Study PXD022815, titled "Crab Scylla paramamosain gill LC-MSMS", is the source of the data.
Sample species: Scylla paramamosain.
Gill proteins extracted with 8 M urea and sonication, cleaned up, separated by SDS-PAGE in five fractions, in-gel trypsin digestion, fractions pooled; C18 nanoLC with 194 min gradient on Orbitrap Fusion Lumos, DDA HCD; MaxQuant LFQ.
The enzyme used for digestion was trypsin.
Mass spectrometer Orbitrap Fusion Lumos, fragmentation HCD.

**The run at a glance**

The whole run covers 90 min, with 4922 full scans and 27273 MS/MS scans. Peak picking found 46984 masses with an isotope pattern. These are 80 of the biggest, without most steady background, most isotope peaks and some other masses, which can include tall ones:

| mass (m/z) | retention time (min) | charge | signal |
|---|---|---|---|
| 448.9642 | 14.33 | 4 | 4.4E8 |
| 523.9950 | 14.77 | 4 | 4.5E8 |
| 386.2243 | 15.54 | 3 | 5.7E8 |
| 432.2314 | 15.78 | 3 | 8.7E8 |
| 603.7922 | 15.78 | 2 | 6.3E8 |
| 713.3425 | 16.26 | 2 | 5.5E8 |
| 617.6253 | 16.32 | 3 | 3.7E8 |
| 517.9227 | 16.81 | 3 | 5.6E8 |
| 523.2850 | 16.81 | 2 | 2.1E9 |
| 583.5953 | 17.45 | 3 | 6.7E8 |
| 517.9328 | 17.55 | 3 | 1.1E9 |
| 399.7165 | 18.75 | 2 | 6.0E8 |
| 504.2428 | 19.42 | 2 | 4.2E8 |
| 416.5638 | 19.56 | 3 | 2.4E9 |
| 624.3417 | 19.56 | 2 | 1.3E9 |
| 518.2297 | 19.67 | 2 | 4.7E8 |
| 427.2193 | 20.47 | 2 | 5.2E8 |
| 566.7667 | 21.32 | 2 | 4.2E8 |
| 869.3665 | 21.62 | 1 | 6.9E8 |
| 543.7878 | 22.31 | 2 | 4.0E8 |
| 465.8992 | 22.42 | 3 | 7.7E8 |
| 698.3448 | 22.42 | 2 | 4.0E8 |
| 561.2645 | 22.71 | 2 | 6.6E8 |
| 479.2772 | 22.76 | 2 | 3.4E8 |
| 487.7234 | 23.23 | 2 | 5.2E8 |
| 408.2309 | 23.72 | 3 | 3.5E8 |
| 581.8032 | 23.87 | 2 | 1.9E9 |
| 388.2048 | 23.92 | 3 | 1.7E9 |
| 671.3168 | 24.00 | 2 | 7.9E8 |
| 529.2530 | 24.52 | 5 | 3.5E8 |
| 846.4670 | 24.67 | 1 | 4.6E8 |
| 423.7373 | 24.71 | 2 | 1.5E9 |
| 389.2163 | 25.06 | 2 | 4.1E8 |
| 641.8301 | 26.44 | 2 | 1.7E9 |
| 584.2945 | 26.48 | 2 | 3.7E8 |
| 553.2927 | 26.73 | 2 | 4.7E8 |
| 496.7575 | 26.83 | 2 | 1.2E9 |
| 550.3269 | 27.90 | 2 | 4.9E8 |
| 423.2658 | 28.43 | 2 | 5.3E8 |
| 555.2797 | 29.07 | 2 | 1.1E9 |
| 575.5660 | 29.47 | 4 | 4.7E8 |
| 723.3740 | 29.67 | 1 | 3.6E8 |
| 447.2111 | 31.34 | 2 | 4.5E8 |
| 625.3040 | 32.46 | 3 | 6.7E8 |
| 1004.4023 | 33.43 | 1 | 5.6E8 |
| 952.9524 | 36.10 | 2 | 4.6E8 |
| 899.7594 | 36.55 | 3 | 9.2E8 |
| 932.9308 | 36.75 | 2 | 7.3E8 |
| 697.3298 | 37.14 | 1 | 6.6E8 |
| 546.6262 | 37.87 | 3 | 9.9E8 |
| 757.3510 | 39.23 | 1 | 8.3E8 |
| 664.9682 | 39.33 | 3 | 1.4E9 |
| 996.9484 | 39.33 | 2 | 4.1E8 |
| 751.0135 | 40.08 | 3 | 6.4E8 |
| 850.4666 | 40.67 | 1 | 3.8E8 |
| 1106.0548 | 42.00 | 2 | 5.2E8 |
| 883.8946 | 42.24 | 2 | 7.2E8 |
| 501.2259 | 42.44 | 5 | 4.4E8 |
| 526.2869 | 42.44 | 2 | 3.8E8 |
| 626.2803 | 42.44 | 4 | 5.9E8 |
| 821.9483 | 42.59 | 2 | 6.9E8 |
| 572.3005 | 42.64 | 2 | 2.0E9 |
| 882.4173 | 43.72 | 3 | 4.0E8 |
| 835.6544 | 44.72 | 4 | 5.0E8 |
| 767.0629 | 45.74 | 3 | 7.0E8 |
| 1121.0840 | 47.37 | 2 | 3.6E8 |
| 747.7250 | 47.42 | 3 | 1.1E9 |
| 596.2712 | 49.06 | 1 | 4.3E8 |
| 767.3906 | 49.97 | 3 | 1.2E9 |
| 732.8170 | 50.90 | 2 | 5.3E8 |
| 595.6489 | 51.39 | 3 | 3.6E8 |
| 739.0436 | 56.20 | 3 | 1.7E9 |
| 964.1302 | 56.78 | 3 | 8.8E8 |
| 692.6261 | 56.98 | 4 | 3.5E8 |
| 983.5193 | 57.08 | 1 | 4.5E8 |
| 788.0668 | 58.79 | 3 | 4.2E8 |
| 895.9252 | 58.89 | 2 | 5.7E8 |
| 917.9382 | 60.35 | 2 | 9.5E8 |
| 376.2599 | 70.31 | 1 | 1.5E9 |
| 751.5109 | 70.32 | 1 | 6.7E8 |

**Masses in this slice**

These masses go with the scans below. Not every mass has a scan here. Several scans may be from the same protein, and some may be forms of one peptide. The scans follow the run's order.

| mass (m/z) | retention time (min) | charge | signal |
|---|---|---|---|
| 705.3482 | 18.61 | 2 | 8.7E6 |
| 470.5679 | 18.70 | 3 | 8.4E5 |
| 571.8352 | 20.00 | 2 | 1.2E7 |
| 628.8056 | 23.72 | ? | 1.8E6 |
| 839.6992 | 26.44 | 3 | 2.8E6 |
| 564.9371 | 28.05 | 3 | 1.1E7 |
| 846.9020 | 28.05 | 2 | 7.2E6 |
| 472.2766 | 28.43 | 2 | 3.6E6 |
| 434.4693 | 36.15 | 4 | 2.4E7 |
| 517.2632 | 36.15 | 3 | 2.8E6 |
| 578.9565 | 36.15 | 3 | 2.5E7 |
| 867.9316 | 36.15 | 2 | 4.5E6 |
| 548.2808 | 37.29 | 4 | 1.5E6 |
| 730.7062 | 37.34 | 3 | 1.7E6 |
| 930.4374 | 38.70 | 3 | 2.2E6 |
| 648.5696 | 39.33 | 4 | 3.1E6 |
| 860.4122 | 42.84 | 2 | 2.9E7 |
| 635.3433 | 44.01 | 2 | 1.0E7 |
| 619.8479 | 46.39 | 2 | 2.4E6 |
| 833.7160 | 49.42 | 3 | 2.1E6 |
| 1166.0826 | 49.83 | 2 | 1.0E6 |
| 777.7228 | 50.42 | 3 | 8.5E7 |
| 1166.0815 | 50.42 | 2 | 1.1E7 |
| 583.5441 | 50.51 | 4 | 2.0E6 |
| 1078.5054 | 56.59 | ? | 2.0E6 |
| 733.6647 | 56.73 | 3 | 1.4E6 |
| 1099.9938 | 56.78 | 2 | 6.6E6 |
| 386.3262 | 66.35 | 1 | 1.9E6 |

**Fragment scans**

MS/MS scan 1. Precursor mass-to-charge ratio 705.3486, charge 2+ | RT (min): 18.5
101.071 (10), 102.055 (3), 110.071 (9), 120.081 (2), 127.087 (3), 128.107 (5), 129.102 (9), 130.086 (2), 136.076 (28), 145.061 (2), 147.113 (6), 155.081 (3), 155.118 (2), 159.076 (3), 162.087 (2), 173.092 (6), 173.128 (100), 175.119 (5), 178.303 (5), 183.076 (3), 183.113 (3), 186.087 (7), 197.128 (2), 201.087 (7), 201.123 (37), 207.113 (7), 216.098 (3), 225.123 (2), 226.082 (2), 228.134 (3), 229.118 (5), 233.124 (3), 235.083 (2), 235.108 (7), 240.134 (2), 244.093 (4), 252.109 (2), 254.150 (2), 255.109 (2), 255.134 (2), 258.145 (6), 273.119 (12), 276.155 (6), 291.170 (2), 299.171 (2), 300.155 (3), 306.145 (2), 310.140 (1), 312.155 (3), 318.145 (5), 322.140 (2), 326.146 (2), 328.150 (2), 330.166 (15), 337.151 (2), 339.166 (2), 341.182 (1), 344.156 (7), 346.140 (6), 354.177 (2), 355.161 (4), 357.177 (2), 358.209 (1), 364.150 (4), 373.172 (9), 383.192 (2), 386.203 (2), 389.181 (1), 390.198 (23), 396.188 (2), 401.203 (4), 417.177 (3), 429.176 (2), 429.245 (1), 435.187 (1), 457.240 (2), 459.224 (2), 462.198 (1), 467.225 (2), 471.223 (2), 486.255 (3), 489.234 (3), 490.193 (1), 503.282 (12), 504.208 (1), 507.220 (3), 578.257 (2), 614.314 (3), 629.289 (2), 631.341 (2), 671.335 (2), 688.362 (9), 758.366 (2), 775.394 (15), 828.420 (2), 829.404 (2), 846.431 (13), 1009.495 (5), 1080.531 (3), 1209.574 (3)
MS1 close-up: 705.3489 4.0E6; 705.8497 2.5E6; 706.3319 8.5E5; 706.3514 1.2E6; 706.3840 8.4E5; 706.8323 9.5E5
Peaks accounted for: 101.071: imm Q | 102.055: imm E | 129.102: y(1)-H2O | 130.086: y(1)-NH3 | 136.076: imm Y | 145.061: int(SG) | 147.113: y(1) | 159.076: int(AS) | 173.092: int(EA-CO) | 173.128: a(2) | 183.076: int(EA-H2O) | 183.113: b(2)-H2O | 186.087: int(GQ) | 201.087: int(EA) | 201.123: b(2) | 207.113: int(AY-CO) | 216.098: int(ASG) | 226.082: int(NE-H2O) | 228.134: int(IN) | 229.118: int(VE) | 235.108: int(AY) | 244.093: int(NE) | 255.109: int(SGQ-H2O) | 258.145: y(2)-H2O | 273.119: int(SGQ) | 276.155: y(2) | 299.171: int(GQI) | 300.155: int(VEA) | 306.145: int(AYA) | 312.155: b(3)-H2O | 322.140: int(YAS) | 330.166: b(3) | 339.166: int(INE-H2O) | 344.156: int(ASGQ) | 346.140: int(EAY-H2O) | 357.177: int(INE) | 364.150: int(EAY) | 373.172: y(3)-NH3 | 383.192: b(4)-H2O | 386.203: int(SGQI) | 390.198: y(3) | 401.203: b(4) | 435.187: int(EAYA) | 486.255: y(4)-NH3 | 503.282: y(4) | 614.314: y(5)-NH3 | 631.341: y(5) | 671.335: y(6)-NH3 | 688.362: y(6) | 758.366: y(7)-NH3 | 775.394: y(7) | 828.420: y(8)-H2O | 829.404: y(8)-NH3 | 846.431: y(8) | 1009.495: y(9) | 1080.531: y(10) | 1209.574: y(11)
Candidate: TVEAYASGQINEK
Probability correct: 99%
Source protein: Discoidal lipoprotein and beta-glucan binding protein (A0A7T1ND56)

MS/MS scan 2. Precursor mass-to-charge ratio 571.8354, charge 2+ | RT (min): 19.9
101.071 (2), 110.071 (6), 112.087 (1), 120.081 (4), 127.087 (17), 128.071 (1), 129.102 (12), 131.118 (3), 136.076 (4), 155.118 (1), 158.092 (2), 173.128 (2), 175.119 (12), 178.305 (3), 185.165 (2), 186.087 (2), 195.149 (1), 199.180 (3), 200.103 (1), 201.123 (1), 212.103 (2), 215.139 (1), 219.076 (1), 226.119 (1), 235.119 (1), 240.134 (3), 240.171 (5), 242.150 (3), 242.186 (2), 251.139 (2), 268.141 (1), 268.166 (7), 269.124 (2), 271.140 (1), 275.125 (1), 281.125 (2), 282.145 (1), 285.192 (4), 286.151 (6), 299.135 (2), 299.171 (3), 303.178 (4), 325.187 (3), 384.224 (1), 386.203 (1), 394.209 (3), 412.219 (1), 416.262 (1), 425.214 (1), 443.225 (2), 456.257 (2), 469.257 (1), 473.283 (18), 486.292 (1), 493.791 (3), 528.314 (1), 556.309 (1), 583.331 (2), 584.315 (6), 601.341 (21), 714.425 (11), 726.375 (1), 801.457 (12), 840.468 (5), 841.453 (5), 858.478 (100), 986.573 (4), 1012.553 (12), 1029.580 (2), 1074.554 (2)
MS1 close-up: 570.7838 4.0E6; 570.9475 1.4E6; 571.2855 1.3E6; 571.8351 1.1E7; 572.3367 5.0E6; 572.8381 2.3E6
Peaks accounted for: 101.071: imm Q | 112.087: imm R-NH3 | 158.092: y(1)-NH3 | 173.128: int(SI-CO) | 175.119: y(1) | 186.087: int(QG) | 201.123: int(SI) | 242.150: int(IQ) | 268.166: b(2)-NH3 | 285.192: b(2) | 286.151: y(2)-NH3 | 299.171: int(IQG) | 303.178: y(2) | 325.187: b(3)-NH3 | 386.203: int(GSIQ) | 412.219: b(4)-NH3 | 416.262: y(3) | 456.257: y(4)-NH3 | 473.283: y(4) | 584.315: y(5)-NH3 | 601.341: y(5) | 714.425: y(6) | 801.457: y(7) | 840.468: y(8)-H2O | 841.453: y(8)-NH3 | 858.478: y(8) | 1012.553: y(9)-NH3 | 1029.580: y(9)
Candidate: LK[Carbamyl]GSIQGIQR
Probability correct: 80%
Alternative assignments: [Carbamyl]-LKGSIQGIQR, 10%
Too few site-determining ions to place the modification firmly.
Source protein: Discoidal lipoprotein and beta-glucan binding protein (A0A7T1ND56)

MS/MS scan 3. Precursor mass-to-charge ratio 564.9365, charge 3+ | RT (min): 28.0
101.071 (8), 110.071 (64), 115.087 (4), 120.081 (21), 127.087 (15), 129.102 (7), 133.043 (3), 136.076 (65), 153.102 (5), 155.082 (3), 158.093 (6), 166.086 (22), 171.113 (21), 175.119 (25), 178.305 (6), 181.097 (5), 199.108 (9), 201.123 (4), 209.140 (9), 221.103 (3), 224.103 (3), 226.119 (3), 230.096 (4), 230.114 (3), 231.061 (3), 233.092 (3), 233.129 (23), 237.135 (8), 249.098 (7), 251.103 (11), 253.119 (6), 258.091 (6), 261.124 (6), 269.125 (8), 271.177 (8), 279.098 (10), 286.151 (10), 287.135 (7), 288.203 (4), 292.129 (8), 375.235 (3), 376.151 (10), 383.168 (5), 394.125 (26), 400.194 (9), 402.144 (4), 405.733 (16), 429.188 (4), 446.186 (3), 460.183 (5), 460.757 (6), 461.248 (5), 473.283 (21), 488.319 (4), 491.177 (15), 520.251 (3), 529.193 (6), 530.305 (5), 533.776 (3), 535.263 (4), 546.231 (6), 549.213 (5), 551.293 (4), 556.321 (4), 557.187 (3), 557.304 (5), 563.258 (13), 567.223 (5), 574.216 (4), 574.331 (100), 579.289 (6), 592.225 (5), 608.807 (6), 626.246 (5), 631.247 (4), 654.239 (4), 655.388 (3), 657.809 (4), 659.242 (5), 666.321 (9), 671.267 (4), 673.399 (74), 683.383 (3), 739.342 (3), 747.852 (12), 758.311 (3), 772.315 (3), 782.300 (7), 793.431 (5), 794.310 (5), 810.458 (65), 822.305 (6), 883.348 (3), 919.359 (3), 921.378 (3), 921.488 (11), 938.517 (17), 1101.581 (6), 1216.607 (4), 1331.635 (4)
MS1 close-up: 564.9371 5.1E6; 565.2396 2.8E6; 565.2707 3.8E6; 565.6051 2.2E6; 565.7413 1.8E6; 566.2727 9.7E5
Peaks accounted for: 101.071: imm Q | 110.071: imm H | 136.076: imm Y | 158.093: y(1)-NH3 | 171.113: a(2) | 175.119: y(1) | 181.097: b(2)-H2O | 199.108: b(2) | 201.123: int(VT) | 209.140: int(HV-CO) | 231.061: int(DD) | 233.129: int(PY-CO) | 237.135: int(HV) | 251.103: int(YD-CO) | 261.124: int(PY) | 269.125: int(TGQ-H2O) | 271.177: y(2)-NH3 | 279.098: int(YD) | 287.135: int(TGQ) | 288.203: y(2) | 292.129: int(YQ) | 376.151: int(PYD) | 394.125: int(YDD) | 405.733: y(7)++ | 429.188: int(YQH) | 460.757: y(8)-H2O++ | 461.248: y(8)-NH3++ | 473.283: y(4) | 491.177: int(PYDD) | 551.293: y(9)++ | 556.321: y(5)-H2O | 557.187: int(YDDY) | 557.304: y(5)-NH3 | 574.216: b(5)-H2O | 574.331: y(5) | 592.225: b(5) | 608.807: y(10)++ | 654.239: int(PYDDY) | 655.388: y(6)-H2O | 657.809: y(11)-NH3++ | 666.321: y(11)++ | 673.399: y(6) | 739.342: y(12)-NH3++ | 747.852: y(12)++ | 782.300: int(PYDDYQ) | 793.431: y(7)-NH3 | 810.458: y(7) | 883.348: b(7) | 921.488: y(8)-NH3 | 938.517: y(8) | 1101.581: y(9) | 1216.607: y(10) | 1331.635: y(11)
Candidate: TPYDDYQHVTGQLR
Probability correct: 99%
Source protein: Discoidal lipoprotein and beta-glucan binding protein (A0A7T1ND56)

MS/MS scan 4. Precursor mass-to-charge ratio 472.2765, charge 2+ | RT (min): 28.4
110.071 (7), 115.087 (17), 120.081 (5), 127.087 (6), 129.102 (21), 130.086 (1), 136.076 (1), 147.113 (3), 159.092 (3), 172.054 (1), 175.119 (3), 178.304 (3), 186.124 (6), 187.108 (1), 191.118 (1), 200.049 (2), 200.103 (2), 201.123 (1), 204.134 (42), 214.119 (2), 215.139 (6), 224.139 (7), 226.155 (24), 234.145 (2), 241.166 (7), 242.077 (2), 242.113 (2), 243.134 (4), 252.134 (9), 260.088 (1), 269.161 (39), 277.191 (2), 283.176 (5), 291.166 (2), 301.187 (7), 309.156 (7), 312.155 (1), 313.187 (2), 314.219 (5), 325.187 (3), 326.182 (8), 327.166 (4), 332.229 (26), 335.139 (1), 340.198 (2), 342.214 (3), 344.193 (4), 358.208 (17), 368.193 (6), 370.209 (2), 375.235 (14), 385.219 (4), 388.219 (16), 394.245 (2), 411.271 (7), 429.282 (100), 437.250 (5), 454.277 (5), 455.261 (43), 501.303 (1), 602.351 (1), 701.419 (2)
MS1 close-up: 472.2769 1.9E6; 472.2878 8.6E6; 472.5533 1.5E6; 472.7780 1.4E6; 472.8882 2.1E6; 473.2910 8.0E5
Peaks accounted for: 129.102: y(1)-H2O | 130.086: y(1)-NH3 | 147.113: y(1) | 215.139: a(2) | 234.145: y(2) | 243.134: b(2) | 291.166: y(3) | 370.209: y(4)-H2O | 388.219: y(4) | 501.303: y(5) | 602.351: y(6) | 701.419: y(7)
Candidate: IEVTLPGSK
Probability correct: 90%
Source protein: Discoidal lipoprotein and beta-glucan binding protein (A0A7T1ND56)

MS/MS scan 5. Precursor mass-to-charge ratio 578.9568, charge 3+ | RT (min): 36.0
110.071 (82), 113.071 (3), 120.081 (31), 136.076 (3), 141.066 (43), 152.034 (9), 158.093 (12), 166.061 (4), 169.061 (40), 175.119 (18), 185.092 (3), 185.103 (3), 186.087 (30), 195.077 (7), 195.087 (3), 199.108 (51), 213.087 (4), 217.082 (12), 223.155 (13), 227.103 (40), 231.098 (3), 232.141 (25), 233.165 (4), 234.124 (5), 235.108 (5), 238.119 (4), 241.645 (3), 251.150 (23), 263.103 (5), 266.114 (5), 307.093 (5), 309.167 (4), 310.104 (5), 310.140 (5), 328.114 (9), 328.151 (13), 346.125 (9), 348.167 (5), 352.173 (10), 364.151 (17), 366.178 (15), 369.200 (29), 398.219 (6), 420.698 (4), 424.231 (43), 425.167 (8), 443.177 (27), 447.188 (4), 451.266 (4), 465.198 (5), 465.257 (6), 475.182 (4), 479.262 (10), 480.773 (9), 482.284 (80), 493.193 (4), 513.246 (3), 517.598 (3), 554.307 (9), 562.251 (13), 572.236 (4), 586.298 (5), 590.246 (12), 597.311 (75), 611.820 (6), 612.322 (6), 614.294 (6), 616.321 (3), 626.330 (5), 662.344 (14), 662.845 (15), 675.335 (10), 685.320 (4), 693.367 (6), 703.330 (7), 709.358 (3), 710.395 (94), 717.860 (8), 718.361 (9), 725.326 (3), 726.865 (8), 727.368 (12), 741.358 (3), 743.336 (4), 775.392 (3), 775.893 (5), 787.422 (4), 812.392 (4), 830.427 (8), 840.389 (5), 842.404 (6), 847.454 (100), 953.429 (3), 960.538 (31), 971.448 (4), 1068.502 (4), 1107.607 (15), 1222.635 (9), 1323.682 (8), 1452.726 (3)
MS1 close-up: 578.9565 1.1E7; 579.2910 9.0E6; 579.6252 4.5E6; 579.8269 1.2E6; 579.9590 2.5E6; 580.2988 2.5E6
Peaks accounted for: 110.071: imm H | 120.081: imm F | 158.093: a(2) | 169.061: b(2)-NH3 | 175.119: y(1) | 185.103: y(3)++ | 186.087: b(2) | 195.087: int(HG) | 199.108: int(PE-CO) | 213.087: int(ET-H2O) | 217.082: int(TD) | 223.155: int(LH-CO) | 227.103: int(PE) | 231.098: int(ET) | 232.141: y(2) | 235.108: int(DF-CO) | 241.645: y(4)++ | 251.150: int(LH) | 263.103: int(DF) | 266.114: b(3)-NH3 | 310.140: int(PET-H2O) | 328.114: int(ETD-H2O) | 328.151: int(PET) | 346.125: int(ETD) | 352.173: y(3)-NH3 | 364.151: int(TDF) | 366.178: int(HLD) | 369.200: y(3) | 398.219: int(FLH) | 424.231: y(7)++ | 443.177: int(PETD) | 465.257: y(4)-NH3 | 479.262: int(LHLD) | 480.773: y(8)++ | 482.284: y(4) | 493.193: int(ETDF) | 513.246: int(DFLH) | 554.307: y(9)++ | 590.246: int(PETDF) | 597.311: y(5) | 611.820: y(10)++ | 612.322: y(10)++ iso1 | 662.344: y(11)++ | 662.845: y(11)++ iso1 | 693.367: y(6)-NH3 | 703.330: int(PETDFL) | 710.395: y(6) | 717.860: y(12)-H2O++ | 718.361: y(12)-H2O++ iso1 | 726.865: y(12)++ | 727.368: y(12)++ iso1 | 775.392: y(13)++ | 775.893: y(13)++ iso1 | 830.427: y(7)-NH3 | 847.454: y(7) | 960.538: y(8) | 1107.607: y(9) | 1222.635: y(10) | 1323.682: y(11) | 1452.726: y(12)
Candidate: ANPETDFLHLDIHGR
Probability correct: 99%
Source protein: Discoidal lipoprotein and beta-glucan binding protein (A0A7T1ND56)

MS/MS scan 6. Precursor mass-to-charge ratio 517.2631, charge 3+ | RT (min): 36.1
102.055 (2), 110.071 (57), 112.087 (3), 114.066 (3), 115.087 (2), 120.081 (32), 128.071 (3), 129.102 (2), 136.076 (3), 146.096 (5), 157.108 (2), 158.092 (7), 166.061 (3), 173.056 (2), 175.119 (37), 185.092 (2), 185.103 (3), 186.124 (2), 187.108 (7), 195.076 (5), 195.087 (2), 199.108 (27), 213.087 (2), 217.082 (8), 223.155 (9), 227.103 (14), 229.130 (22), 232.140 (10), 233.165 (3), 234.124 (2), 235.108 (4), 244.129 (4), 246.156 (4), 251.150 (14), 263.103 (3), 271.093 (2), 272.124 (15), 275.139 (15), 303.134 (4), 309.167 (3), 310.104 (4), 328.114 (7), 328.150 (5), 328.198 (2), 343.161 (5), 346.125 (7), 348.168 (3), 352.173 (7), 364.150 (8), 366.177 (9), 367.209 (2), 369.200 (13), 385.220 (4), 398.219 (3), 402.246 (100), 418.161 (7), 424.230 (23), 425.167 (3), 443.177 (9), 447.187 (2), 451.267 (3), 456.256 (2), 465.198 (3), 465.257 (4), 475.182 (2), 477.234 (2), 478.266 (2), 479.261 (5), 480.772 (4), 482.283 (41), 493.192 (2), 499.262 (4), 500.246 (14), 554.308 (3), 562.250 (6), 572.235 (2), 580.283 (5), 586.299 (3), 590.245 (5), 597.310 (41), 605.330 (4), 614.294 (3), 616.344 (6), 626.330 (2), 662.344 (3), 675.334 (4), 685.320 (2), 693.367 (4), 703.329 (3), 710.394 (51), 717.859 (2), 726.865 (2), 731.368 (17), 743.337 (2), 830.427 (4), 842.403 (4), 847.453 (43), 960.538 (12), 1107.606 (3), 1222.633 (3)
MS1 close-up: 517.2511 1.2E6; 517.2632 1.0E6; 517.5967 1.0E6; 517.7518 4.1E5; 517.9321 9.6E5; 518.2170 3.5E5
Against scan 5, this peptide measures about 185.08 Da lighter. The two peak together, so the shorter may have broken off the longer in the ion source. Recurring here: scan 5's y(7)++, y(8), y(8)++, y(9), y(9)++, y(10), y(11)++ and y(12)++.
Peaks accounted for: 102.055: imm E | 110.071: imm H | 112.087: imm R-NH3 | 120.081: imm F | 157.108: y(1)-H2O | 158.092: y(1)-NH3 | 175.119: y(1) | 185.103: y(3)++ | 195.087: int(HG) | 199.108: a(2) | 217.082: int(TD) | 223.155: int(LH-CO) | 227.103: b(2) | 232.140: y(2) | 235.108: int(DF-CO) | 251.150: int(LH) | 263.103: int(DF) | 328.114: int(ETD-H2O) | 328.150: b(3) | 346.125: int(ETD) | 352.173: y(3)-NH3 | 364.150: int(TDF) | 366.177: int(HLD) | 369.200: y(3) | 398.219: int(FLH) | 424.230: y(7)++ | 425.167: b(4)-H2O | 443.177: b(4) | 465.257: y(4)-NH3 | 477.234: int(TDFL) | 479.261: int(LHLD) | 480.772: y(8)++ | 482.283: y(4) | 493.192: int(ETDF) | 554.308: y(9)++ | 562.250: a(5) | 572.235: b(5)-H2O | 580.283: y(5)-NH3 | 590.245: b(5) | 597.310: y(5) | 662.344: y(11)++ | 675.334: a(6) | 685.320: b(6)-H2O | 693.367: y(6)-NH3 | 703.329: b(6) | 710.394: y(6) | 717.859: y(12)-H2O++ | 726.865: y(12)++ | 830.427: y(7)-NH3 | 847.453: y(7) | 960.538: y(8) | 1107.606: y(9) | 1222.633: y(10)
Candidate: PETDFLHLDIHGR
Probability correct: 99%
Source protein: Discoidal lipoprotein and beta-glucan binding protein (A0A7T1ND56)

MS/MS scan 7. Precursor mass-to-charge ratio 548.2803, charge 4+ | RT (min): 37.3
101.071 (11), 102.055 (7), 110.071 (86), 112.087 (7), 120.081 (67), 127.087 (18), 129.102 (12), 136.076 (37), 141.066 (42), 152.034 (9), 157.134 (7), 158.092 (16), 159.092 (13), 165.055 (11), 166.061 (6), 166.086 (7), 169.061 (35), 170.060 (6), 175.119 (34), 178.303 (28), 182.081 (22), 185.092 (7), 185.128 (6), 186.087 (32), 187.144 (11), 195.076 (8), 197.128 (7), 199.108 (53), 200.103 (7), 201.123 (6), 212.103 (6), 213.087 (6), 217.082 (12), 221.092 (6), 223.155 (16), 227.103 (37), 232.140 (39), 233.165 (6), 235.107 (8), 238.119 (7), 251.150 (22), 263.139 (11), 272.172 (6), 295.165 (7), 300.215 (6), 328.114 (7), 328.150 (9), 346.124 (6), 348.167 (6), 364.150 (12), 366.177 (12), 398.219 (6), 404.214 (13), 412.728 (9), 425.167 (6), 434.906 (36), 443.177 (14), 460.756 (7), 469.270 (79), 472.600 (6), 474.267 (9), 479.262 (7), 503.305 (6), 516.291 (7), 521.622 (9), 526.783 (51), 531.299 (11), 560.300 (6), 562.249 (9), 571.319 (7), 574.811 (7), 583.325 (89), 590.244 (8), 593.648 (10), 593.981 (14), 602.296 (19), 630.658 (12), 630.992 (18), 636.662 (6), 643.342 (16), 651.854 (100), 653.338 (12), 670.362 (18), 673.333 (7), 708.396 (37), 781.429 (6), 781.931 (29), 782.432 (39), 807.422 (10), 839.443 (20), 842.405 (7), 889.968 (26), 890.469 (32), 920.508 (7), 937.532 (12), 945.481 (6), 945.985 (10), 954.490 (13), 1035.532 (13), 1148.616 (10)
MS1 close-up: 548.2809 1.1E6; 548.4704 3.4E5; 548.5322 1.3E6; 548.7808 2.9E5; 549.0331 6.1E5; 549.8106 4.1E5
Compared with scan 5, this peptide measures about 455.24 Da heavier. Recurring here: that scan's b(2), y(1) and y(2). Shifted by that mass, divided by the ion's charge: that scan's y(3)++ to 412.728 (y(7)++ here), y(4) to 937.532 (y(8) here), y(4)++ to 469.270 (y(8)++ here), y(7)++ to 651.854 (y(11)++ here), y(8)++ to 708.396 (y(12)++ here).
Peaks accounted for: 102.055: imm E | 110.071: imm H | 112.087: imm R-NH3 | 120.081: imm F | 158.092: a(2) | 169.061: b(2)-NH3 | 175.119: y(1) | 186.087: b(2) | 199.108: int(PE-CO) | 212.103: int(NP) | 217.082: int(TD) | 223.155: int(LH-CO) | 227.103: int(PE) | 232.140: y(2) | 251.150: int(LH) | 328.114: int(ETD-H2O) | 328.150: int(PET) | 346.124: int(ETD) | 364.150: int(TDF) | 366.177: int(HLD) | 398.219: int(FLH) | 404.214: y(7)-NH3++ | 412.728: y(7)++ | 434.906: y(11)+++ | 443.177: int(PETD) | 460.756: y(8)-NH3++ | 469.270: y(8)++ | 472.600: y(12)+++ | 474.267: y(4) | 479.262: int(LHLD) | 521.622: y(13)+++ | 526.783: y(9)++ | 574.811: y(10)-NH3++ | 583.325: y(10)++ | 590.244: int(PETDF) | 593.648: y(15)+++ | 593.981: y(15)+++ iso1 | 636.662: y(16)+++ | 643.342: y(11)-NH3++ | 651.854: y(11)++ | 670.362: y(6)-NH3 | 708.396: y(12)++ | 781.931: y(13)++ | 782.432: y(13)++ iso1 | 807.422: y(7)-NH3 | 839.443: y(14)++ | 889.968: y(15)++ | 890.469: y(15)++ iso1 | 920.508: y(8)-NH3 | 937.532: y(8) | 945.481: y(16)-H2O++ | 945.985: y(16)-H2O++ iso1 | 954.490: y(16)++ | 1035.532: y(9)-NH3 | 1148.616: y(10)-NH3
Candidate: ANPETDFLHLDIHGRLEGR
Probability correct: 99%
Source protein: Discoidal lipoprotein and beta-glucan binding protein (A0A7T1ND56)

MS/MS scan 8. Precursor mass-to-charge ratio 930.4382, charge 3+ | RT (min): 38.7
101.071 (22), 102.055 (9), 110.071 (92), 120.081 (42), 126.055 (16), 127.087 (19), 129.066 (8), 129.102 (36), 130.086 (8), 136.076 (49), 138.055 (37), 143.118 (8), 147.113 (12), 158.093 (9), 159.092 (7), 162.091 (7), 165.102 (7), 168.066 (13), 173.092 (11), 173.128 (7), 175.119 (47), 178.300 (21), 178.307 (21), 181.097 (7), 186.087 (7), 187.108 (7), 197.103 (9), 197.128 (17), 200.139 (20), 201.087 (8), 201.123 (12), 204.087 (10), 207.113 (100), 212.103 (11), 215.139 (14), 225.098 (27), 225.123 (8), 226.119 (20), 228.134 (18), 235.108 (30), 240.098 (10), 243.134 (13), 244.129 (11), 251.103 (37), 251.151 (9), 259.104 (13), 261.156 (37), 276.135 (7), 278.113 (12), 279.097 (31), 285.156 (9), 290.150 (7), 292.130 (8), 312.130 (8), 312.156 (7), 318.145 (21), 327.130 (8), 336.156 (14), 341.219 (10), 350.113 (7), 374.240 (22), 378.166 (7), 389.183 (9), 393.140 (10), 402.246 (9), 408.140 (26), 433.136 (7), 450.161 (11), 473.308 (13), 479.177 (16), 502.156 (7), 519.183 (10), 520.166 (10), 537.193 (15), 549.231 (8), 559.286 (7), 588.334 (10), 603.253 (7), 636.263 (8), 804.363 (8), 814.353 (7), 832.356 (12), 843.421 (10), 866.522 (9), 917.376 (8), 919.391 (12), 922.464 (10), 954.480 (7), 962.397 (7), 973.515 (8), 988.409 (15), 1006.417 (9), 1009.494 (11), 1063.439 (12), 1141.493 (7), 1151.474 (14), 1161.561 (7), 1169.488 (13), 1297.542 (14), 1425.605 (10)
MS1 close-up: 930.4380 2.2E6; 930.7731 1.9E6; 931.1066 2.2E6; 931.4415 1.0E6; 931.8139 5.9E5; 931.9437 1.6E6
Peaks accounted for: 101.071: imm Q | 102.055: imm E | 110.071: imm H | 120.081: imm F | 129.102: y(1)-H2O | 130.086: y(1)-NH3 | 136.076: imm Y | 147.113: y(1) | 207.113: a(2) | 235.108: b(2) | 244.129: y(2)-NH3 | 259.104: int(SGN) | 261.156: y(2) | 312.130: int(SSH) | 318.145: b(3)-H2O | 336.156: b(3) | 374.240: y(3) | 378.166: int(YDV) | 389.183: b(4)-H2O | 393.140: int(NYD) | 450.161: int(GNYD) | 473.308: y(4) | 588.334: y(5) | 804.363: a(8) | 814.353: b(8)-H2O | 832.356: b(8) | 919.391: b(9) | 922.464: y(8) | 988.409: b(10)-H2O | 1006.417: b(10) | 1009.494: y(9) | 1141.493: a(11) | 1151.474: b(11)-H2O | 1169.488: b(11) | 1297.542: b(12) | 1425.605: b(13)
Candidate: SFTANSSHSSYQQIELSGNYDVLNK
Probability correct: 99%
Source protein: Discoidal lipoprotein and beta-glucan binding protein (A0A7T1ND56)

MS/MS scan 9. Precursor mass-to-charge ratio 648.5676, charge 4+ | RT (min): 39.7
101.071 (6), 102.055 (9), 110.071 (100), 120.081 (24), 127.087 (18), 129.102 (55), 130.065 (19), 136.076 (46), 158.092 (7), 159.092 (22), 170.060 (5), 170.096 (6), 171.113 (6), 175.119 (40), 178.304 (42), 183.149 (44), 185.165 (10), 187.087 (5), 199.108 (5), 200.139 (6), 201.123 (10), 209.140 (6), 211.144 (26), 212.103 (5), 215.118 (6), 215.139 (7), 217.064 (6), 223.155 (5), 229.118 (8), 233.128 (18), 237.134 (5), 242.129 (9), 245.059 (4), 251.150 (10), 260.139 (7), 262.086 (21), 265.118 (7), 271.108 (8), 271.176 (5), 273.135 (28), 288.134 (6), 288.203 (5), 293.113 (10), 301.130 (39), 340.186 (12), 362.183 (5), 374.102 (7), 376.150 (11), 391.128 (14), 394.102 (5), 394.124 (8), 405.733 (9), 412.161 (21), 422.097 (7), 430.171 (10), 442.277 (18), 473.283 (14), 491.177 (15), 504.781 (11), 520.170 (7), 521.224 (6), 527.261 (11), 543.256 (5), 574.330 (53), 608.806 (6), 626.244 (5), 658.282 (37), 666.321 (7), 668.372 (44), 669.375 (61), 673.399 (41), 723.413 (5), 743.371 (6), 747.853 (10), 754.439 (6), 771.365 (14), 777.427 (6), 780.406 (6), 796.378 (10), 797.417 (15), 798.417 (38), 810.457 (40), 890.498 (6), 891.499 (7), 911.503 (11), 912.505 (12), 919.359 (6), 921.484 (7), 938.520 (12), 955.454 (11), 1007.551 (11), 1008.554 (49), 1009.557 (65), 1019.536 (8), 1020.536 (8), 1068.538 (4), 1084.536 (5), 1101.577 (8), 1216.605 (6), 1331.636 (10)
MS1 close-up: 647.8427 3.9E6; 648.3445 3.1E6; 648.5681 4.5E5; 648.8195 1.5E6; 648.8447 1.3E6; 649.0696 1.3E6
Against scan 3, the neutral mass is about 898.45 Da heavier. The peaks in common include scan 3's y(7)++, y(8), y(9), y(10), y(10)++, y(11), y(11)++ and y(12)++.
Peaks accounted for: 101.071: imm Q | 102.055: imm E | 110.071: imm H | 136.076: imm Y | 158.092: y(1)-NH3 | 175.119: y(1) | 271.176: y(2)-NH3 | 273.135: a(2) | 288.203: y(2) | 301.130: b(2) | 376.150: int(PYD) | 394.124: int(YDD) | 405.733: y(7)++ | 412.161: b(3)-H2O | 430.171: b(3) | 473.283: y(4) | 491.177: int(PYDD) | 521.224: int(YELD) | 543.256: b(4) | 574.330: y(5) | 608.806: y(10)++ | 658.282: b(5) | 666.321: y(11)++ | 673.399: y(6) | 743.371: a(6) | 747.853: y(12)++ | 771.365: b(6) | 796.378: y(13)++ | 810.457: y(7) | 921.484: y(8)-NH3 | 938.520: y(8) | 1101.577: y(9) | 1216.605: y(10) | 1331.636: y(11)
Candidate: HYELDLKTPYDDYQHVTGQLR
Probability correct: 99%
Source protein: Discoidal lipoprotein and beta-glucan binding protein (A0A7T1ND56)
Further peaks fit a co-eluting peptide: WTPIEPEGPLR/2 at m/z 647.84, with 288.134: b(2) | 442.277: y(4) | 668.372: y(6) | 797.417: y(7) | 1007.551: y(9)

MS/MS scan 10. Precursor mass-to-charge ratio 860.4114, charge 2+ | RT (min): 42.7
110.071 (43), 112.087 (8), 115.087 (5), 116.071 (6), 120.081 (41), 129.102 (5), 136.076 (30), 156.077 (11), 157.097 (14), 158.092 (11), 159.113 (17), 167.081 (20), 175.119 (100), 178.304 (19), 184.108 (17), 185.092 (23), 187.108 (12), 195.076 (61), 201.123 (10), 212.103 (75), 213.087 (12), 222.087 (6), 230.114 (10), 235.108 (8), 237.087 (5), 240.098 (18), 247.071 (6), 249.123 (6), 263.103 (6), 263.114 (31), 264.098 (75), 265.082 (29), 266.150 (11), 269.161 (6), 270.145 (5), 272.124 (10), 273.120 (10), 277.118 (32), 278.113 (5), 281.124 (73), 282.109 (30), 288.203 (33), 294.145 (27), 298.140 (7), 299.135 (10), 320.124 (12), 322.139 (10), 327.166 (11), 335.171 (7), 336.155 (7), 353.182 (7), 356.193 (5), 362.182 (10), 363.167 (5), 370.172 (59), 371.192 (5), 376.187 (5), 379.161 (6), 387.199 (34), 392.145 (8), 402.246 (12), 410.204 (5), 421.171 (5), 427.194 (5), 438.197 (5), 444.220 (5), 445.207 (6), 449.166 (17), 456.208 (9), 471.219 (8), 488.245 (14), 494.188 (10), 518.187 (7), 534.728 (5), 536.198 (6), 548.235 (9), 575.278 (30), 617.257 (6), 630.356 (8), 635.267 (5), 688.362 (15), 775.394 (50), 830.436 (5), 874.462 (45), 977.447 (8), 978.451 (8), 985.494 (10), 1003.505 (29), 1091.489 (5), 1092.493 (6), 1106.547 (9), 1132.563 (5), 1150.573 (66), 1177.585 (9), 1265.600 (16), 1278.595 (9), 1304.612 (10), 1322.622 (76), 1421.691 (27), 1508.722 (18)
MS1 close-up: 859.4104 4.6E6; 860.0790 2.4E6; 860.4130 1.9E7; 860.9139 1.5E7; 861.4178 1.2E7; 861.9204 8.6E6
Peaks accounted for: 112.087: imm R-NH3 | 120.081: imm F | 129.102: int(VG-CO) | 157.097: int(VG) | 158.092: y(1)-NH3 | 159.113: int(SV-CO) | 167.081: int(PS-H2O) | 175.119: y(1) | 184.108: a(2) | 185.092: int(PS) | 187.108: int(SV) | 195.076: b(2)-NH3 | 201.123: int(SI) | 212.103: b(2) | 213.087: int(PD) | 235.108: int(DF-CO) | 249.123: int(FE-CO) | 263.103: int(DF) | 272.124: int(VGD) | 273.120: y(2)-NH3 | 277.118: int(FE) | 281.124: b(3)-H2O | 282.109: b(3)-NH3 | 299.135: b(3) | 320.124: int(GDF) | 370.172: y(3)-NH3 | 376.187: int(FEV) | 387.199: y(3) | 392.145: int(DFE) | 438.197: b(5)-NH3 | 449.166: int(GDFE) | 456.208: int(PSVGD) | 471.219: y(4)-NH3 | 488.245: y(4) | 575.278: y(5) | 688.362: y(6) | 775.394: y(7) | 874.462: y(8) | 985.494: y(9)-H2O | 1003.505: y(9) | 1132.563: y(10)-H2O | 1150.573: y(10) | 1265.600: y(11) | 1304.612: y(12)-H2O | 1322.622: y(12) | 1421.691: y(13) | 1508.722: y(14)
Candidate: NPSVGDFEVSISTPDR
Probability correct: 99%
Source protein: Discoidal lipoprotein and beta-glucan binding protein (A0A7T1ND56)

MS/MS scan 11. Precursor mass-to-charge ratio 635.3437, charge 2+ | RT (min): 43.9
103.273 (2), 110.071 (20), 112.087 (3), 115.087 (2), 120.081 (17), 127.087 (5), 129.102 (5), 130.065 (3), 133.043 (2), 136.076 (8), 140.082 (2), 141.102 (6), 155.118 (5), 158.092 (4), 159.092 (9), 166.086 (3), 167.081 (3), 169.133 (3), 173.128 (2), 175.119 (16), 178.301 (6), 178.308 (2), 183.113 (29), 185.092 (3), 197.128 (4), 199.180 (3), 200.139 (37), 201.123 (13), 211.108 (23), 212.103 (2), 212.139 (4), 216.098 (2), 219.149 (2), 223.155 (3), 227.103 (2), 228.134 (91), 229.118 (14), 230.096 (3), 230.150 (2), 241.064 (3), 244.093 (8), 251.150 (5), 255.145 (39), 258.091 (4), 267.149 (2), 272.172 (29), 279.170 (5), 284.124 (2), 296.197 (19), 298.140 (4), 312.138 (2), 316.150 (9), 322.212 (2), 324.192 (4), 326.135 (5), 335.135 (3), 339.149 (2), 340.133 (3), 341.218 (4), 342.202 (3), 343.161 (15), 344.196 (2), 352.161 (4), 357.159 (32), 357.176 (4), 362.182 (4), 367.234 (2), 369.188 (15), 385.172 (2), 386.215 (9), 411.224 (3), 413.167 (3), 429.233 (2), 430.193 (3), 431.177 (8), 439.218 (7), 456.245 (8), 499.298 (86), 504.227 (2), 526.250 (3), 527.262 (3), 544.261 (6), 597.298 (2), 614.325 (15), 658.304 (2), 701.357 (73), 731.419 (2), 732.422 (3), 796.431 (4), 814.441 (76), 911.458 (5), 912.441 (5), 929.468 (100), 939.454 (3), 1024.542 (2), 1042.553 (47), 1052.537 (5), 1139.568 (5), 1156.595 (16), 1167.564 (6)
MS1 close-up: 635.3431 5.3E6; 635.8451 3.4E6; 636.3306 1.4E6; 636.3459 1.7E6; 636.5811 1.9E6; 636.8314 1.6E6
Peaks accounted for: 112.087: imm R-NH3 | 158.092: y(1)-NH3 | 173.128: int(IS-CO) | 175.119: y(1) | 183.113: int(IS-H2O) | 200.139: a(2) | 201.123: int(IS) | 211.108: b(2)-NH3 | 212.103: int(NP) | 228.134: b(2) | 229.118: int(ID) | 255.145: y(2)-NH3 | 272.172: y(2) | 298.140: int(DIS-H2O) | 316.150: int(DIS) | 324.192: b(3)-NH3 | 341.218: b(3) | 342.202: int(IDI) | 343.161: int(NID) | 369.188: y(3)-NH3 | 386.215: y(3) | 429.233: int(IDIS) | 430.193: int(SDLN) | 431.177: int(DISD) | 439.218: b(4)-NH3 | 456.245: b(4) | 499.298: y(4) | 597.298: y(5)-NH3 | 614.325: y(5) | 701.357: y(6) | 796.431: y(7)-H2O | 814.441: y(7) | 911.458: y(8)-H2O | 912.441: y(8)-NH3 | 929.468: y(8) | 1024.542: y(9)-H2O | 1042.553: y(9) | 1139.568: y(10)-NH3 | 1156.595: y(10)
Candidate: INIDISDLNPR
Probability correct: 99%
Source protein: Discoidal lipoprotein and beta-glucan binding protein (A0A7T1ND56)

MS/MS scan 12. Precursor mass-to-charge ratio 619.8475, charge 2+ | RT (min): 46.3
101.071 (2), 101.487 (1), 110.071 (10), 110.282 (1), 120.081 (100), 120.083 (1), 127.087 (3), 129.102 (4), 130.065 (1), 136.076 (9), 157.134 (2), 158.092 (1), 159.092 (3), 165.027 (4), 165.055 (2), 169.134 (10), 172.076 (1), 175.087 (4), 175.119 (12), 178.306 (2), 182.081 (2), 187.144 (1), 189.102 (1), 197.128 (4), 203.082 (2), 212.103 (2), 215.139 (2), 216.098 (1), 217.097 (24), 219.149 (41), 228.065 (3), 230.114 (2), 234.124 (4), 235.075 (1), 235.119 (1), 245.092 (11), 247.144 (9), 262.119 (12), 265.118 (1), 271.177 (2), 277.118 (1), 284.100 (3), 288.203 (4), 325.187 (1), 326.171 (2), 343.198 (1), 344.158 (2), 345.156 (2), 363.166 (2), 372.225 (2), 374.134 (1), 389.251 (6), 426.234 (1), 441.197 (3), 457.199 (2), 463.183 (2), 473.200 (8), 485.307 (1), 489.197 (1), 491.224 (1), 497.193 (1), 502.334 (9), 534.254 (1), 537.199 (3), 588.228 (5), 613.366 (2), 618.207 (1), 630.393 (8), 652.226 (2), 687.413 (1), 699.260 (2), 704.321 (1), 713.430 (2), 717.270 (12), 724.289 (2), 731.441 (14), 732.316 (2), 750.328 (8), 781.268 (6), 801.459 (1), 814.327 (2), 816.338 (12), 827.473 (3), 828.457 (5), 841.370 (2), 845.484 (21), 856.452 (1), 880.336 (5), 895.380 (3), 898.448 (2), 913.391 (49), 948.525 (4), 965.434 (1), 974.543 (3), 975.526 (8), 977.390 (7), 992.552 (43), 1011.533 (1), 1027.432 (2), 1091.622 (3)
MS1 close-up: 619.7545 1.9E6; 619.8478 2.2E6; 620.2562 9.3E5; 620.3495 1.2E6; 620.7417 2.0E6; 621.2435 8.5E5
Peaks accounted for: 101.071: imm Q | 120.081: imm F | 158.092: y(1)-NH3 | 175.119: y(1) | 187.144: int(LT-CO) | 197.128: int(LT-H2O) | 212.103: int(TQ-H2O) | 215.139: int(LT) | 216.098: int(NT) | 219.149: a(2) | 230.114: int(TQ) | 234.124: int(FN-CO) | 247.144: b(2) | 262.119: int(FN) | 271.177: y(2)-NH3 | 288.203: y(2) | 325.187: int(TQL-H2O) | 343.198: int(TQL) | 344.158: int(NTQ) | 345.156: int(FNT-H2O) | 363.166: int(FNT) | 372.225: y(3)-NH3 | 389.251: y(3) | 485.307: y(4)-NH3 | 491.224: b(4)-NH3 | 502.334: y(4) | 613.366: y(5)-NH3 | 630.393: y(5) | 713.430: y(6)-H2O | 731.441: y(6) | 827.473: y(7)-H2O | 828.457: y(7)-NH3 | 845.484: y(7) | 974.543: y(8)-H2O | 975.526: y(8)-NH3 | 992.552: y(8) | 1091.622: y(9)
Candidate: FVFNTQLTIR
Probability correct: 99%
Source protein: Discoidal lipoprotein and beta-glucan binding protein (A0A7T1ND56)

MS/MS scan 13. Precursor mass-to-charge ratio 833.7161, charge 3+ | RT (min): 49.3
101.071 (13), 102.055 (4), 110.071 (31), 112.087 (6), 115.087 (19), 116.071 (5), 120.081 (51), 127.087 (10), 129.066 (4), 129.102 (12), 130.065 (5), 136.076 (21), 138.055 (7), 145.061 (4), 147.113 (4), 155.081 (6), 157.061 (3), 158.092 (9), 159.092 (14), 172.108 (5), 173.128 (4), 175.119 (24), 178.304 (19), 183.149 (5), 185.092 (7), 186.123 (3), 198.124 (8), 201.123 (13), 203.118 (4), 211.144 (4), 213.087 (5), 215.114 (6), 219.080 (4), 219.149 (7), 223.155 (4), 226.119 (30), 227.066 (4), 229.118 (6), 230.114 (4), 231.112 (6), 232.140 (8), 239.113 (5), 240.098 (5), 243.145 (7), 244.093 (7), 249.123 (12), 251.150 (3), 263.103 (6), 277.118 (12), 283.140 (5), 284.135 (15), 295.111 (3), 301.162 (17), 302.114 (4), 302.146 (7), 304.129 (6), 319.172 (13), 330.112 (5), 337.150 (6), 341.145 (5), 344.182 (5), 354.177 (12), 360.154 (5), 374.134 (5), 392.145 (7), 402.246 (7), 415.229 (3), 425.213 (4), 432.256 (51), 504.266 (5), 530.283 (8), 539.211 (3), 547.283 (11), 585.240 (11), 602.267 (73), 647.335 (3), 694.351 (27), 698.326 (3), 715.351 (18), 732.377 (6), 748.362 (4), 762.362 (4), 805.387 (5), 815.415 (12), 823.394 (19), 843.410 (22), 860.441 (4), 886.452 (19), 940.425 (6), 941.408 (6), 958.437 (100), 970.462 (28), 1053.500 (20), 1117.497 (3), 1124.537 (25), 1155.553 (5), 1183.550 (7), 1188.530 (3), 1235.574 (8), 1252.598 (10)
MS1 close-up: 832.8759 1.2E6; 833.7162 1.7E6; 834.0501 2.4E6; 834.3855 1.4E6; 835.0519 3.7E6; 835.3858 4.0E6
Peaks accounted for: 101.071: imm Q | 102.055: imm E | 112.087: imm R-NH3 | 120.081: imm F | 145.061: b(2) | 158.092: y(1)-NH3 | 159.092: imm W | 173.128: int(LS-CO) | 175.119: y(1) | 185.092: int(DP-CO) | 198.124: int(PQ-CO) | 201.123: int(LS) | 213.087: int(DP) | 215.114: y(2)-NH3 | 219.080: int(AM[Oxidation]) | 226.119: int(PQ) | 229.118: int(DI) | 232.140: y(2) | 244.093: int(QD) | 249.123: int(FE-CO) | 263.103: int(FD) | 277.118: int(FE) | 284.135: b(3)-NH3 | 295.111: int(M[Oxidation]F) | 301.162: b(3) | 302.114: int(WD) | 302.146: y(3)-NH3 | 319.172: y(3) | 341.145: int(QDP) | 354.177: int(PQQ) | 374.134: int(EFD-H2O) | 392.145: int(EFD) | 415.229: y(4)-NH3 | 425.213: int(PQQA) | 432.256: y(4) | 539.211: int(FEFD) | 547.283: y(5) | 585.240: b(5)-NH3 | 602.267: b(5) | 694.351: y(6) | 698.326: b(6)-NH3 | 715.351: b(6) | 805.387: y(7)-H2O | 815.415: a(7) | 823.394: y(7) | 843.410: b(7) | 940.425: b(8)-H2O | 941.408: b(8)-NH3 | 958.437: b(8) | 970.462: y(8) | 1053.500: y(9)-CH4SO | 1117.497: y(9) | 1124.537: y(10)-CH4SO | 1155.553: a(10) | 1183.550: b(10) | 1188.530: y(10) | 1252.598: y(11)-CH4SO
Candidate: SGRWDIQDPQQAM[Oxidation]FEFDLSGR
Probability correct: 99%
Source protein: Discoidal lipoprotein and beta-glucan binding protein (A0A7T1ND56)

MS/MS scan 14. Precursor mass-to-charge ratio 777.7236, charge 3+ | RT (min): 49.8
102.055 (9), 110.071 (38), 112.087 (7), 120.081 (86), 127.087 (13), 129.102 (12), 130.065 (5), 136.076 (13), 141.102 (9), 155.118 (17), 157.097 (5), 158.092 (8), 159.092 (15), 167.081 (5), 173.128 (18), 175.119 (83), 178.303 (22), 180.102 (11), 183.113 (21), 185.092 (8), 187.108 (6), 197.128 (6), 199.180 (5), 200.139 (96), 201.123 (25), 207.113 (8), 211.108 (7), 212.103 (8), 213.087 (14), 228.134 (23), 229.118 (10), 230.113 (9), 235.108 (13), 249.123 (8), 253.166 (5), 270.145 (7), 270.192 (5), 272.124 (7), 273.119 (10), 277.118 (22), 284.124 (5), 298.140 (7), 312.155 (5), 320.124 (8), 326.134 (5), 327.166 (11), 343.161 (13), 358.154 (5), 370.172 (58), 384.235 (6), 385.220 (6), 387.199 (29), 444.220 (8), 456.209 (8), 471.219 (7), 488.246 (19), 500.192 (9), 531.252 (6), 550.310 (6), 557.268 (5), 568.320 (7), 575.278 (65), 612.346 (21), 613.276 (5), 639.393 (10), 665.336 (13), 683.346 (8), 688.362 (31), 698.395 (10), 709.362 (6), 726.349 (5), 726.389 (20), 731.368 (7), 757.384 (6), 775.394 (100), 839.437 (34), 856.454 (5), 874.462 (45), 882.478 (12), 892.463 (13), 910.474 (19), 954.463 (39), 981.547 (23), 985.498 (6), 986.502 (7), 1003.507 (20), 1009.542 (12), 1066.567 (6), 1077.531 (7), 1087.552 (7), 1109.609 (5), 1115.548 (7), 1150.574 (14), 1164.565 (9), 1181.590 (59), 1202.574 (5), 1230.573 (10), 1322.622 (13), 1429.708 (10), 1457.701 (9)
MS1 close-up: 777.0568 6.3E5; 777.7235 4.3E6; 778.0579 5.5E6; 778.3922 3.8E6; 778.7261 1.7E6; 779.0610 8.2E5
Relative to scan 10, the neutral mass is about 611.34 Da heavier. Shared peaks include that scan's y(4), y(5), y(6), y(7), y(8), y(9), y(10) and y(12). Shifted by that mass: scan 10's b(3) to 910.474 (b(8) here).
Peaks accounted for: 102.055: imm E | 112.087: imm R-NH3 | 120.081: imm F | 129.102: int(VG-CO) | 157.097: int(VG) | 158.092: y(1)-NH3 | 167.081: int(PS-H2O) | 173.128: int(SI-CO) | 175.119: y(1) | 183.113: int(SI-H2O) | 185.092: int(PS) | 187.108: int(SV) | 200.139: a(2) | 201.123: int(SI) | 211.108: b(2)-NH3 | 212.103: int(NP) | 213.087: int(PD) | 228.134: b(2) | 229.118: int(ID) | 249.123: int(FE-CO) | 270.192: int(LR) | 272.124: int(VGD) | 273.119: y(2)-NH3 | 277.118: int(FE) | 320.124: int(GDF) | 326.134: b(3)-NH3 | 343.161: b(3) | 370.172: y(3)-NH3 | 384.235: int(LRN) | 385.220: int(DLR) | 387.199: y(3) | 456.209: int(PSVGD) | 471.219: y(4)-NH3 | 488.246: y(4) | 557.268: y(5)-H2O | 575.278: y(5) | 612.346: b(5) | 688.362: y(6) | 698.395: a(6) | 709.362: b(6)-NH3 | 726.389: b(6) | 757.384: y(7)-H2O | 775.394: y(7) | 856.454: y(8)-H2O | 874.462: y(8) | 882.478: a(8) | 892.463: b(8)-H2O | 910.474: b(8) | 981.547: a(9) | 985.498: y(9)-H2O | 1003.507: y(9) | 1009.542: b(9) | 1066.567: b(10) | 1150.574: y(10) | 1164.565: b(11)-NH3 | 1181.590: b(11) | 1322.622: y(12) | 1429.708: a(13) | 1457.701: b(13)
Candidate: NIDLRNPSVGDFEVSISTPDR
Probability correct: 99%
Source protein: Discoidal lipoprotein and beta-glucan binding protein (A0A7T1ND56)

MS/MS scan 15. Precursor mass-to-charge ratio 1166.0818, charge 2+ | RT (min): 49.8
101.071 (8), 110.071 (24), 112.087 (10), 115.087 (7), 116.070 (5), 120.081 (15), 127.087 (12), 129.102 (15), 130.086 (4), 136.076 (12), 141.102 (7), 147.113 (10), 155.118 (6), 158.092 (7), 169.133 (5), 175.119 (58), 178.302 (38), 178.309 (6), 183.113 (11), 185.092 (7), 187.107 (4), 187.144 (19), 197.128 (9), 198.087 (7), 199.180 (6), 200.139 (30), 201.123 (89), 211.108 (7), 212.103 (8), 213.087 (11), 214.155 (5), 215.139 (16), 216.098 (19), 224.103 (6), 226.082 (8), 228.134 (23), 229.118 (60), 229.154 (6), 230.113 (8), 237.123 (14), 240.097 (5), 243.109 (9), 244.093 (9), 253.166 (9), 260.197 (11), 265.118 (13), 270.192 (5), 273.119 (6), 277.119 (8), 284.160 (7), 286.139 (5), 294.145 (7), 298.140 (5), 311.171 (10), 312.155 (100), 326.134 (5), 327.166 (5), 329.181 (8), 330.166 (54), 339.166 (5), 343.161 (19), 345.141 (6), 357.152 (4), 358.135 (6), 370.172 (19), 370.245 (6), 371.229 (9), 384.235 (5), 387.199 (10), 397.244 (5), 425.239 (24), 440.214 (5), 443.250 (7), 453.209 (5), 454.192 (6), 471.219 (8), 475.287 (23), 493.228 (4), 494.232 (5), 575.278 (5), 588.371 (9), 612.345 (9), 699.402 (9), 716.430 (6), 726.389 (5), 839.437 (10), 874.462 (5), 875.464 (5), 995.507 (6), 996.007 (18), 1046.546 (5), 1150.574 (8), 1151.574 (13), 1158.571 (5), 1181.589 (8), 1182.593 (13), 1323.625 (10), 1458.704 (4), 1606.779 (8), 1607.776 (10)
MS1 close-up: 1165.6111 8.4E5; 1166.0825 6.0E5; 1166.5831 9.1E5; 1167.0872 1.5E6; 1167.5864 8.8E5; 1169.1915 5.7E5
The same neutral mass as scan 14, at another charge and at about the same time. Shared peaks include that scan's b(5), b(6), b(11), y(1), y(3), y(5), y(8) and y(10).
Peaks accounted for: 112.087: imm R-NH3 | 120.081: imm F | 158.092: y(1)-NH3 | 175.119: y(1) | 200.139: a(2) | 211.108: b(2)-NH3 | 228.134: b(2) | 273.119: y(2)-NH3 | 326.134: b(3)-NH3 | 343.161: b(3) | 370.172: y(3)-NH3 | 387.199: y(3) | 471.219: y(4)-NH3 | 575.278: y(5) | 612.345: b(5) | 726.389: b(6) | 874.462: y(8) | 875.464: y(8) iso1 | 1150.574: y(10) | 1181.589: b(11)
Candidate: NIDLRNPSVGDFEVSISTPDR
Probability correct: 90%
Source protein: Discoidal lipoprotein and beta-glucan binding protein (A0A7T1ND56)

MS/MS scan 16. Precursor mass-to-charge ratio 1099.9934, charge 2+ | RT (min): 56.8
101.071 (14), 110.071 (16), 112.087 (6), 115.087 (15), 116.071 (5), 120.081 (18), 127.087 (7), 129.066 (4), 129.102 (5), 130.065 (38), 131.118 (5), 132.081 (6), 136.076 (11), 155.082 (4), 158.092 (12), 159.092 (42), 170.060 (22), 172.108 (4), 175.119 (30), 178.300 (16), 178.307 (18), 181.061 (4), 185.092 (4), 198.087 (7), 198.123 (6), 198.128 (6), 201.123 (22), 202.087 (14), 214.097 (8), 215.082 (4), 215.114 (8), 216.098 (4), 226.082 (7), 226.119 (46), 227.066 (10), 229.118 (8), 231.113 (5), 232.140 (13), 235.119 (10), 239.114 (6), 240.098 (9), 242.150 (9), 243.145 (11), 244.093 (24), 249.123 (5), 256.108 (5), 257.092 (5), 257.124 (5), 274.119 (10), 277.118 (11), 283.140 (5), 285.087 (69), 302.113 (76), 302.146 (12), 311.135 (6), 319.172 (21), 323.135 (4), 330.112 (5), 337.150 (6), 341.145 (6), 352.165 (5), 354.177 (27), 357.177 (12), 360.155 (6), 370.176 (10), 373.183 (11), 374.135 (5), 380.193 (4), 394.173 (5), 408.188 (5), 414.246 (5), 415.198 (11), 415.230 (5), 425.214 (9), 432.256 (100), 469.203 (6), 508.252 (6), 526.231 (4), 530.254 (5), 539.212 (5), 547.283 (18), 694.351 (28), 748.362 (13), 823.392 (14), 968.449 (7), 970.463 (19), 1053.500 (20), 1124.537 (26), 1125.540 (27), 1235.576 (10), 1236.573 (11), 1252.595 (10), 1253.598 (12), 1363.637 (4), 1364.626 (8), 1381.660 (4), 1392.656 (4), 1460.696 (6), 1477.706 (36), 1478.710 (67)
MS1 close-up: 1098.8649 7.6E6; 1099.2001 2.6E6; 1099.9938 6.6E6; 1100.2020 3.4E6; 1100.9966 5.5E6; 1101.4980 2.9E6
Compared with scan 13, the neutral mass is about 300.15 Da lighter. The peaks in common include scan 13's y(1), y(2), y(3), y(4), y(5), y(6), y(7) and y(8). Shifted by that mass: that scan's b(5) to 302.113 (b(2) here), b(6) to 415.198 (b(3) here).
Peaks accounted for: 101.071: imm Q | 112.087: imm R-NH3 | 120.081: imm F | 158.092: y(1)-NH3 | 159.092: imm W | 175.119: y(1) | 215.114: y(2)-NH3 | 232.140: y(2) | 274.119: a(2) | 302.113: b(2) | 302.146: y(3)-NH3 | 319.172: y(3) | 341.145: int(QDP) | 354.177: int(PQQ) | 357.177: int(DIQ) | 414.246: y(4)-H2O | 415.198: b(3) | 415.230: y(4)-NH3 | 425.214: int(PQQA) | 432.256: y(4) | 469.203: int(QDPQ) | 526.231: b(4)-NH3 | 530.254: y(5)-NH3 | 539.212: int(FEFD) | 547.283: y(5) | 694.351: y(6) | 823.392: y(7) | 970.463: y(8) | 1053.500: y(9)-CH4SO | 1124.537: y(10)-CH4SO | 1125.540: y(10)-CH4SO iso1 | 1252.595: y(11)-CH4SO | 1253.598: y(11)-CH4SO iso1 | 1477.706: y(13)-CH4SO
Candidate: WDIQDPQQAM[Oxidation]FEFDLSGR
Probability correct: 99%
Source protein: Discoidal lipoprotein and beta-glucan binding protein (A0A7T1ND56)

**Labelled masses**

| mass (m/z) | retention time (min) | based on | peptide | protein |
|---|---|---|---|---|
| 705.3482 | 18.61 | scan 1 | TVEAYASGQINEK | Discoidal lipoprotein and beta-glucan binding protein (A0A7T1ND56) |
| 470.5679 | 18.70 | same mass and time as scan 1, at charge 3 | TVEAYASGQINEK | Discoidal lipoprotein and beta-glucan binding protein (A0A7T1ND56) |
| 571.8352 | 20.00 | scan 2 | LK[Carbamyl]GSIQGIQR (site uncertain) | Discoidal lipoprotein and beta-glucan binding protein (A0A7T1ND56) |
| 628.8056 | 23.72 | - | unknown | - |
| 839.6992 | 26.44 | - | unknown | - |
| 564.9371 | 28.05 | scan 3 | TPYDDYQHVTGQLR | Discoidal lipoprotein and beta-glucan binding protein (A0A7T1ND56) |
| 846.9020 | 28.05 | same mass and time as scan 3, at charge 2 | TPYDDYQHVTGQLR | Discoidal lipoprotein and beta-glucan binding protein (A0A7T1ND56) |
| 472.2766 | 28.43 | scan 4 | IEVTLPGSK | Discoidal lipoprotein and beta-glucan binding protein (A0A7T1ND56) |
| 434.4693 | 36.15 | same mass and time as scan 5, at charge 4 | ANPETDFLHLDIHGR | Discoidal lipoprotein and beta-glucan binding protein (A0A7T1ND56) |
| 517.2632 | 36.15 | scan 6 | PETDFLHLDIHGR | Discoidal lipoprotein and beta-glucan binding protein (A0A7T1ND56) |
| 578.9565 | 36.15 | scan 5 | ANPETDFLHLDIHGR | Discoidal lipoprotein and beta-glucan binding protein (A0A7T1ND56) |
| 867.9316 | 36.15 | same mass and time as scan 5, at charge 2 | ANPETDFLHLDIHGR | Discoidal lipoprotein and beta-glucan binding protein (A0A7T1ND56) |
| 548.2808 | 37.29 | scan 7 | ANPETDFLHLDIHGRLEGR | Discoidal lipoprotein and beta-glucan binding protein (A0A7T1ND56) |
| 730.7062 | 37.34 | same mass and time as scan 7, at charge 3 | ANPETDFLHLDIHGRLEGR | Discoidal lipoprotein and beta-glucan binding protein (A0A7T1ND56) |
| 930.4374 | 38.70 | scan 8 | SFTANSSHSSYQQIELSGNYDVLNK | Discoidal lipoprotein and beta-glucan binding protein (A0A7T1ND56) |
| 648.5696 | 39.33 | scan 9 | HYELDLKTPYDDYQHVTGQLR | Discoidal lipoprotein and beta-glucan binding protein (A0A7T1ND56) |
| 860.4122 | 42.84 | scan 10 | NPSVGDFEVSISTPDR | Discoidal lipoprotein and beta-glucan binding protein (A0A7T1ND56) |
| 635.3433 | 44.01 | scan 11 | INIDISDLNPR | Discoidal lipoprotein and beta-glucan binding protein (A0A7T1ND56) |
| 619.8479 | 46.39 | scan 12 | FVFNTQLTIR | Discoidal lipoprotein and beta-glucan binding protein (A0A7T1ND56) |
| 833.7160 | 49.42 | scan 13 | SGRWDIQDPQQAM[Oxidation]FEFDLSGR | Discoidal lipoprotein and beta-glucan binding protein (A0A7T1ND56) |
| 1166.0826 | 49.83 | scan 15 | NIDLRNPSVGDFEVSISTPDR | Discoidal lipoprotein and beta-glucan binding protein (A0A7T1ND56) |
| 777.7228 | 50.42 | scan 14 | NIDLRNPSVGDFEVSISTPDR | Discoidal lipoprotein and beta-glucan binding protein (A0A7T1ND56) |
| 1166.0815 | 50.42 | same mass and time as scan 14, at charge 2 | NIDLRNPSVGDFEVSISTPDR | Discoidal lipoprotein and beta-glucan binding protein (A0A7T1ND56) |
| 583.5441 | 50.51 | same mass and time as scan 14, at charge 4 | NIDLRNPSVGDFEVSISTPDR | Discoidal lipoprotein and beta-glucan binding protein (A0A7T1ND56) |
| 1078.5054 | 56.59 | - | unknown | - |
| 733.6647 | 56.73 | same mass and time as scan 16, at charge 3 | WDIQDPQQAM[Oxidation]FEFDLSGR | Discoidal lipoprotein and beta-glucan binding protein (A0A7T1ND56) |
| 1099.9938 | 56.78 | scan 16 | WDIQDPQQAM[Oxidation]FEFDLSGR | Discoidal lipoprotein and beta-glucan binding protein (A0A7T1ND56) |
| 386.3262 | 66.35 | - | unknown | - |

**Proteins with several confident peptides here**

- Scans 1, 2, 3, 4, 5, 6, 7, 8, 9, 10, 11, 12, 13, 14, 15 and 16: 15 peptides of Discoidal lipoprotein and beta-glucan binding protein (A0A7T1ND56). These scans cover residues 3088-3100, 3118-3138, 3237-3255, 3336-3344, 3353-3373, 3382-3402, 3458-3467, 3528-3562 and 3571-3581 of its 4831 residues.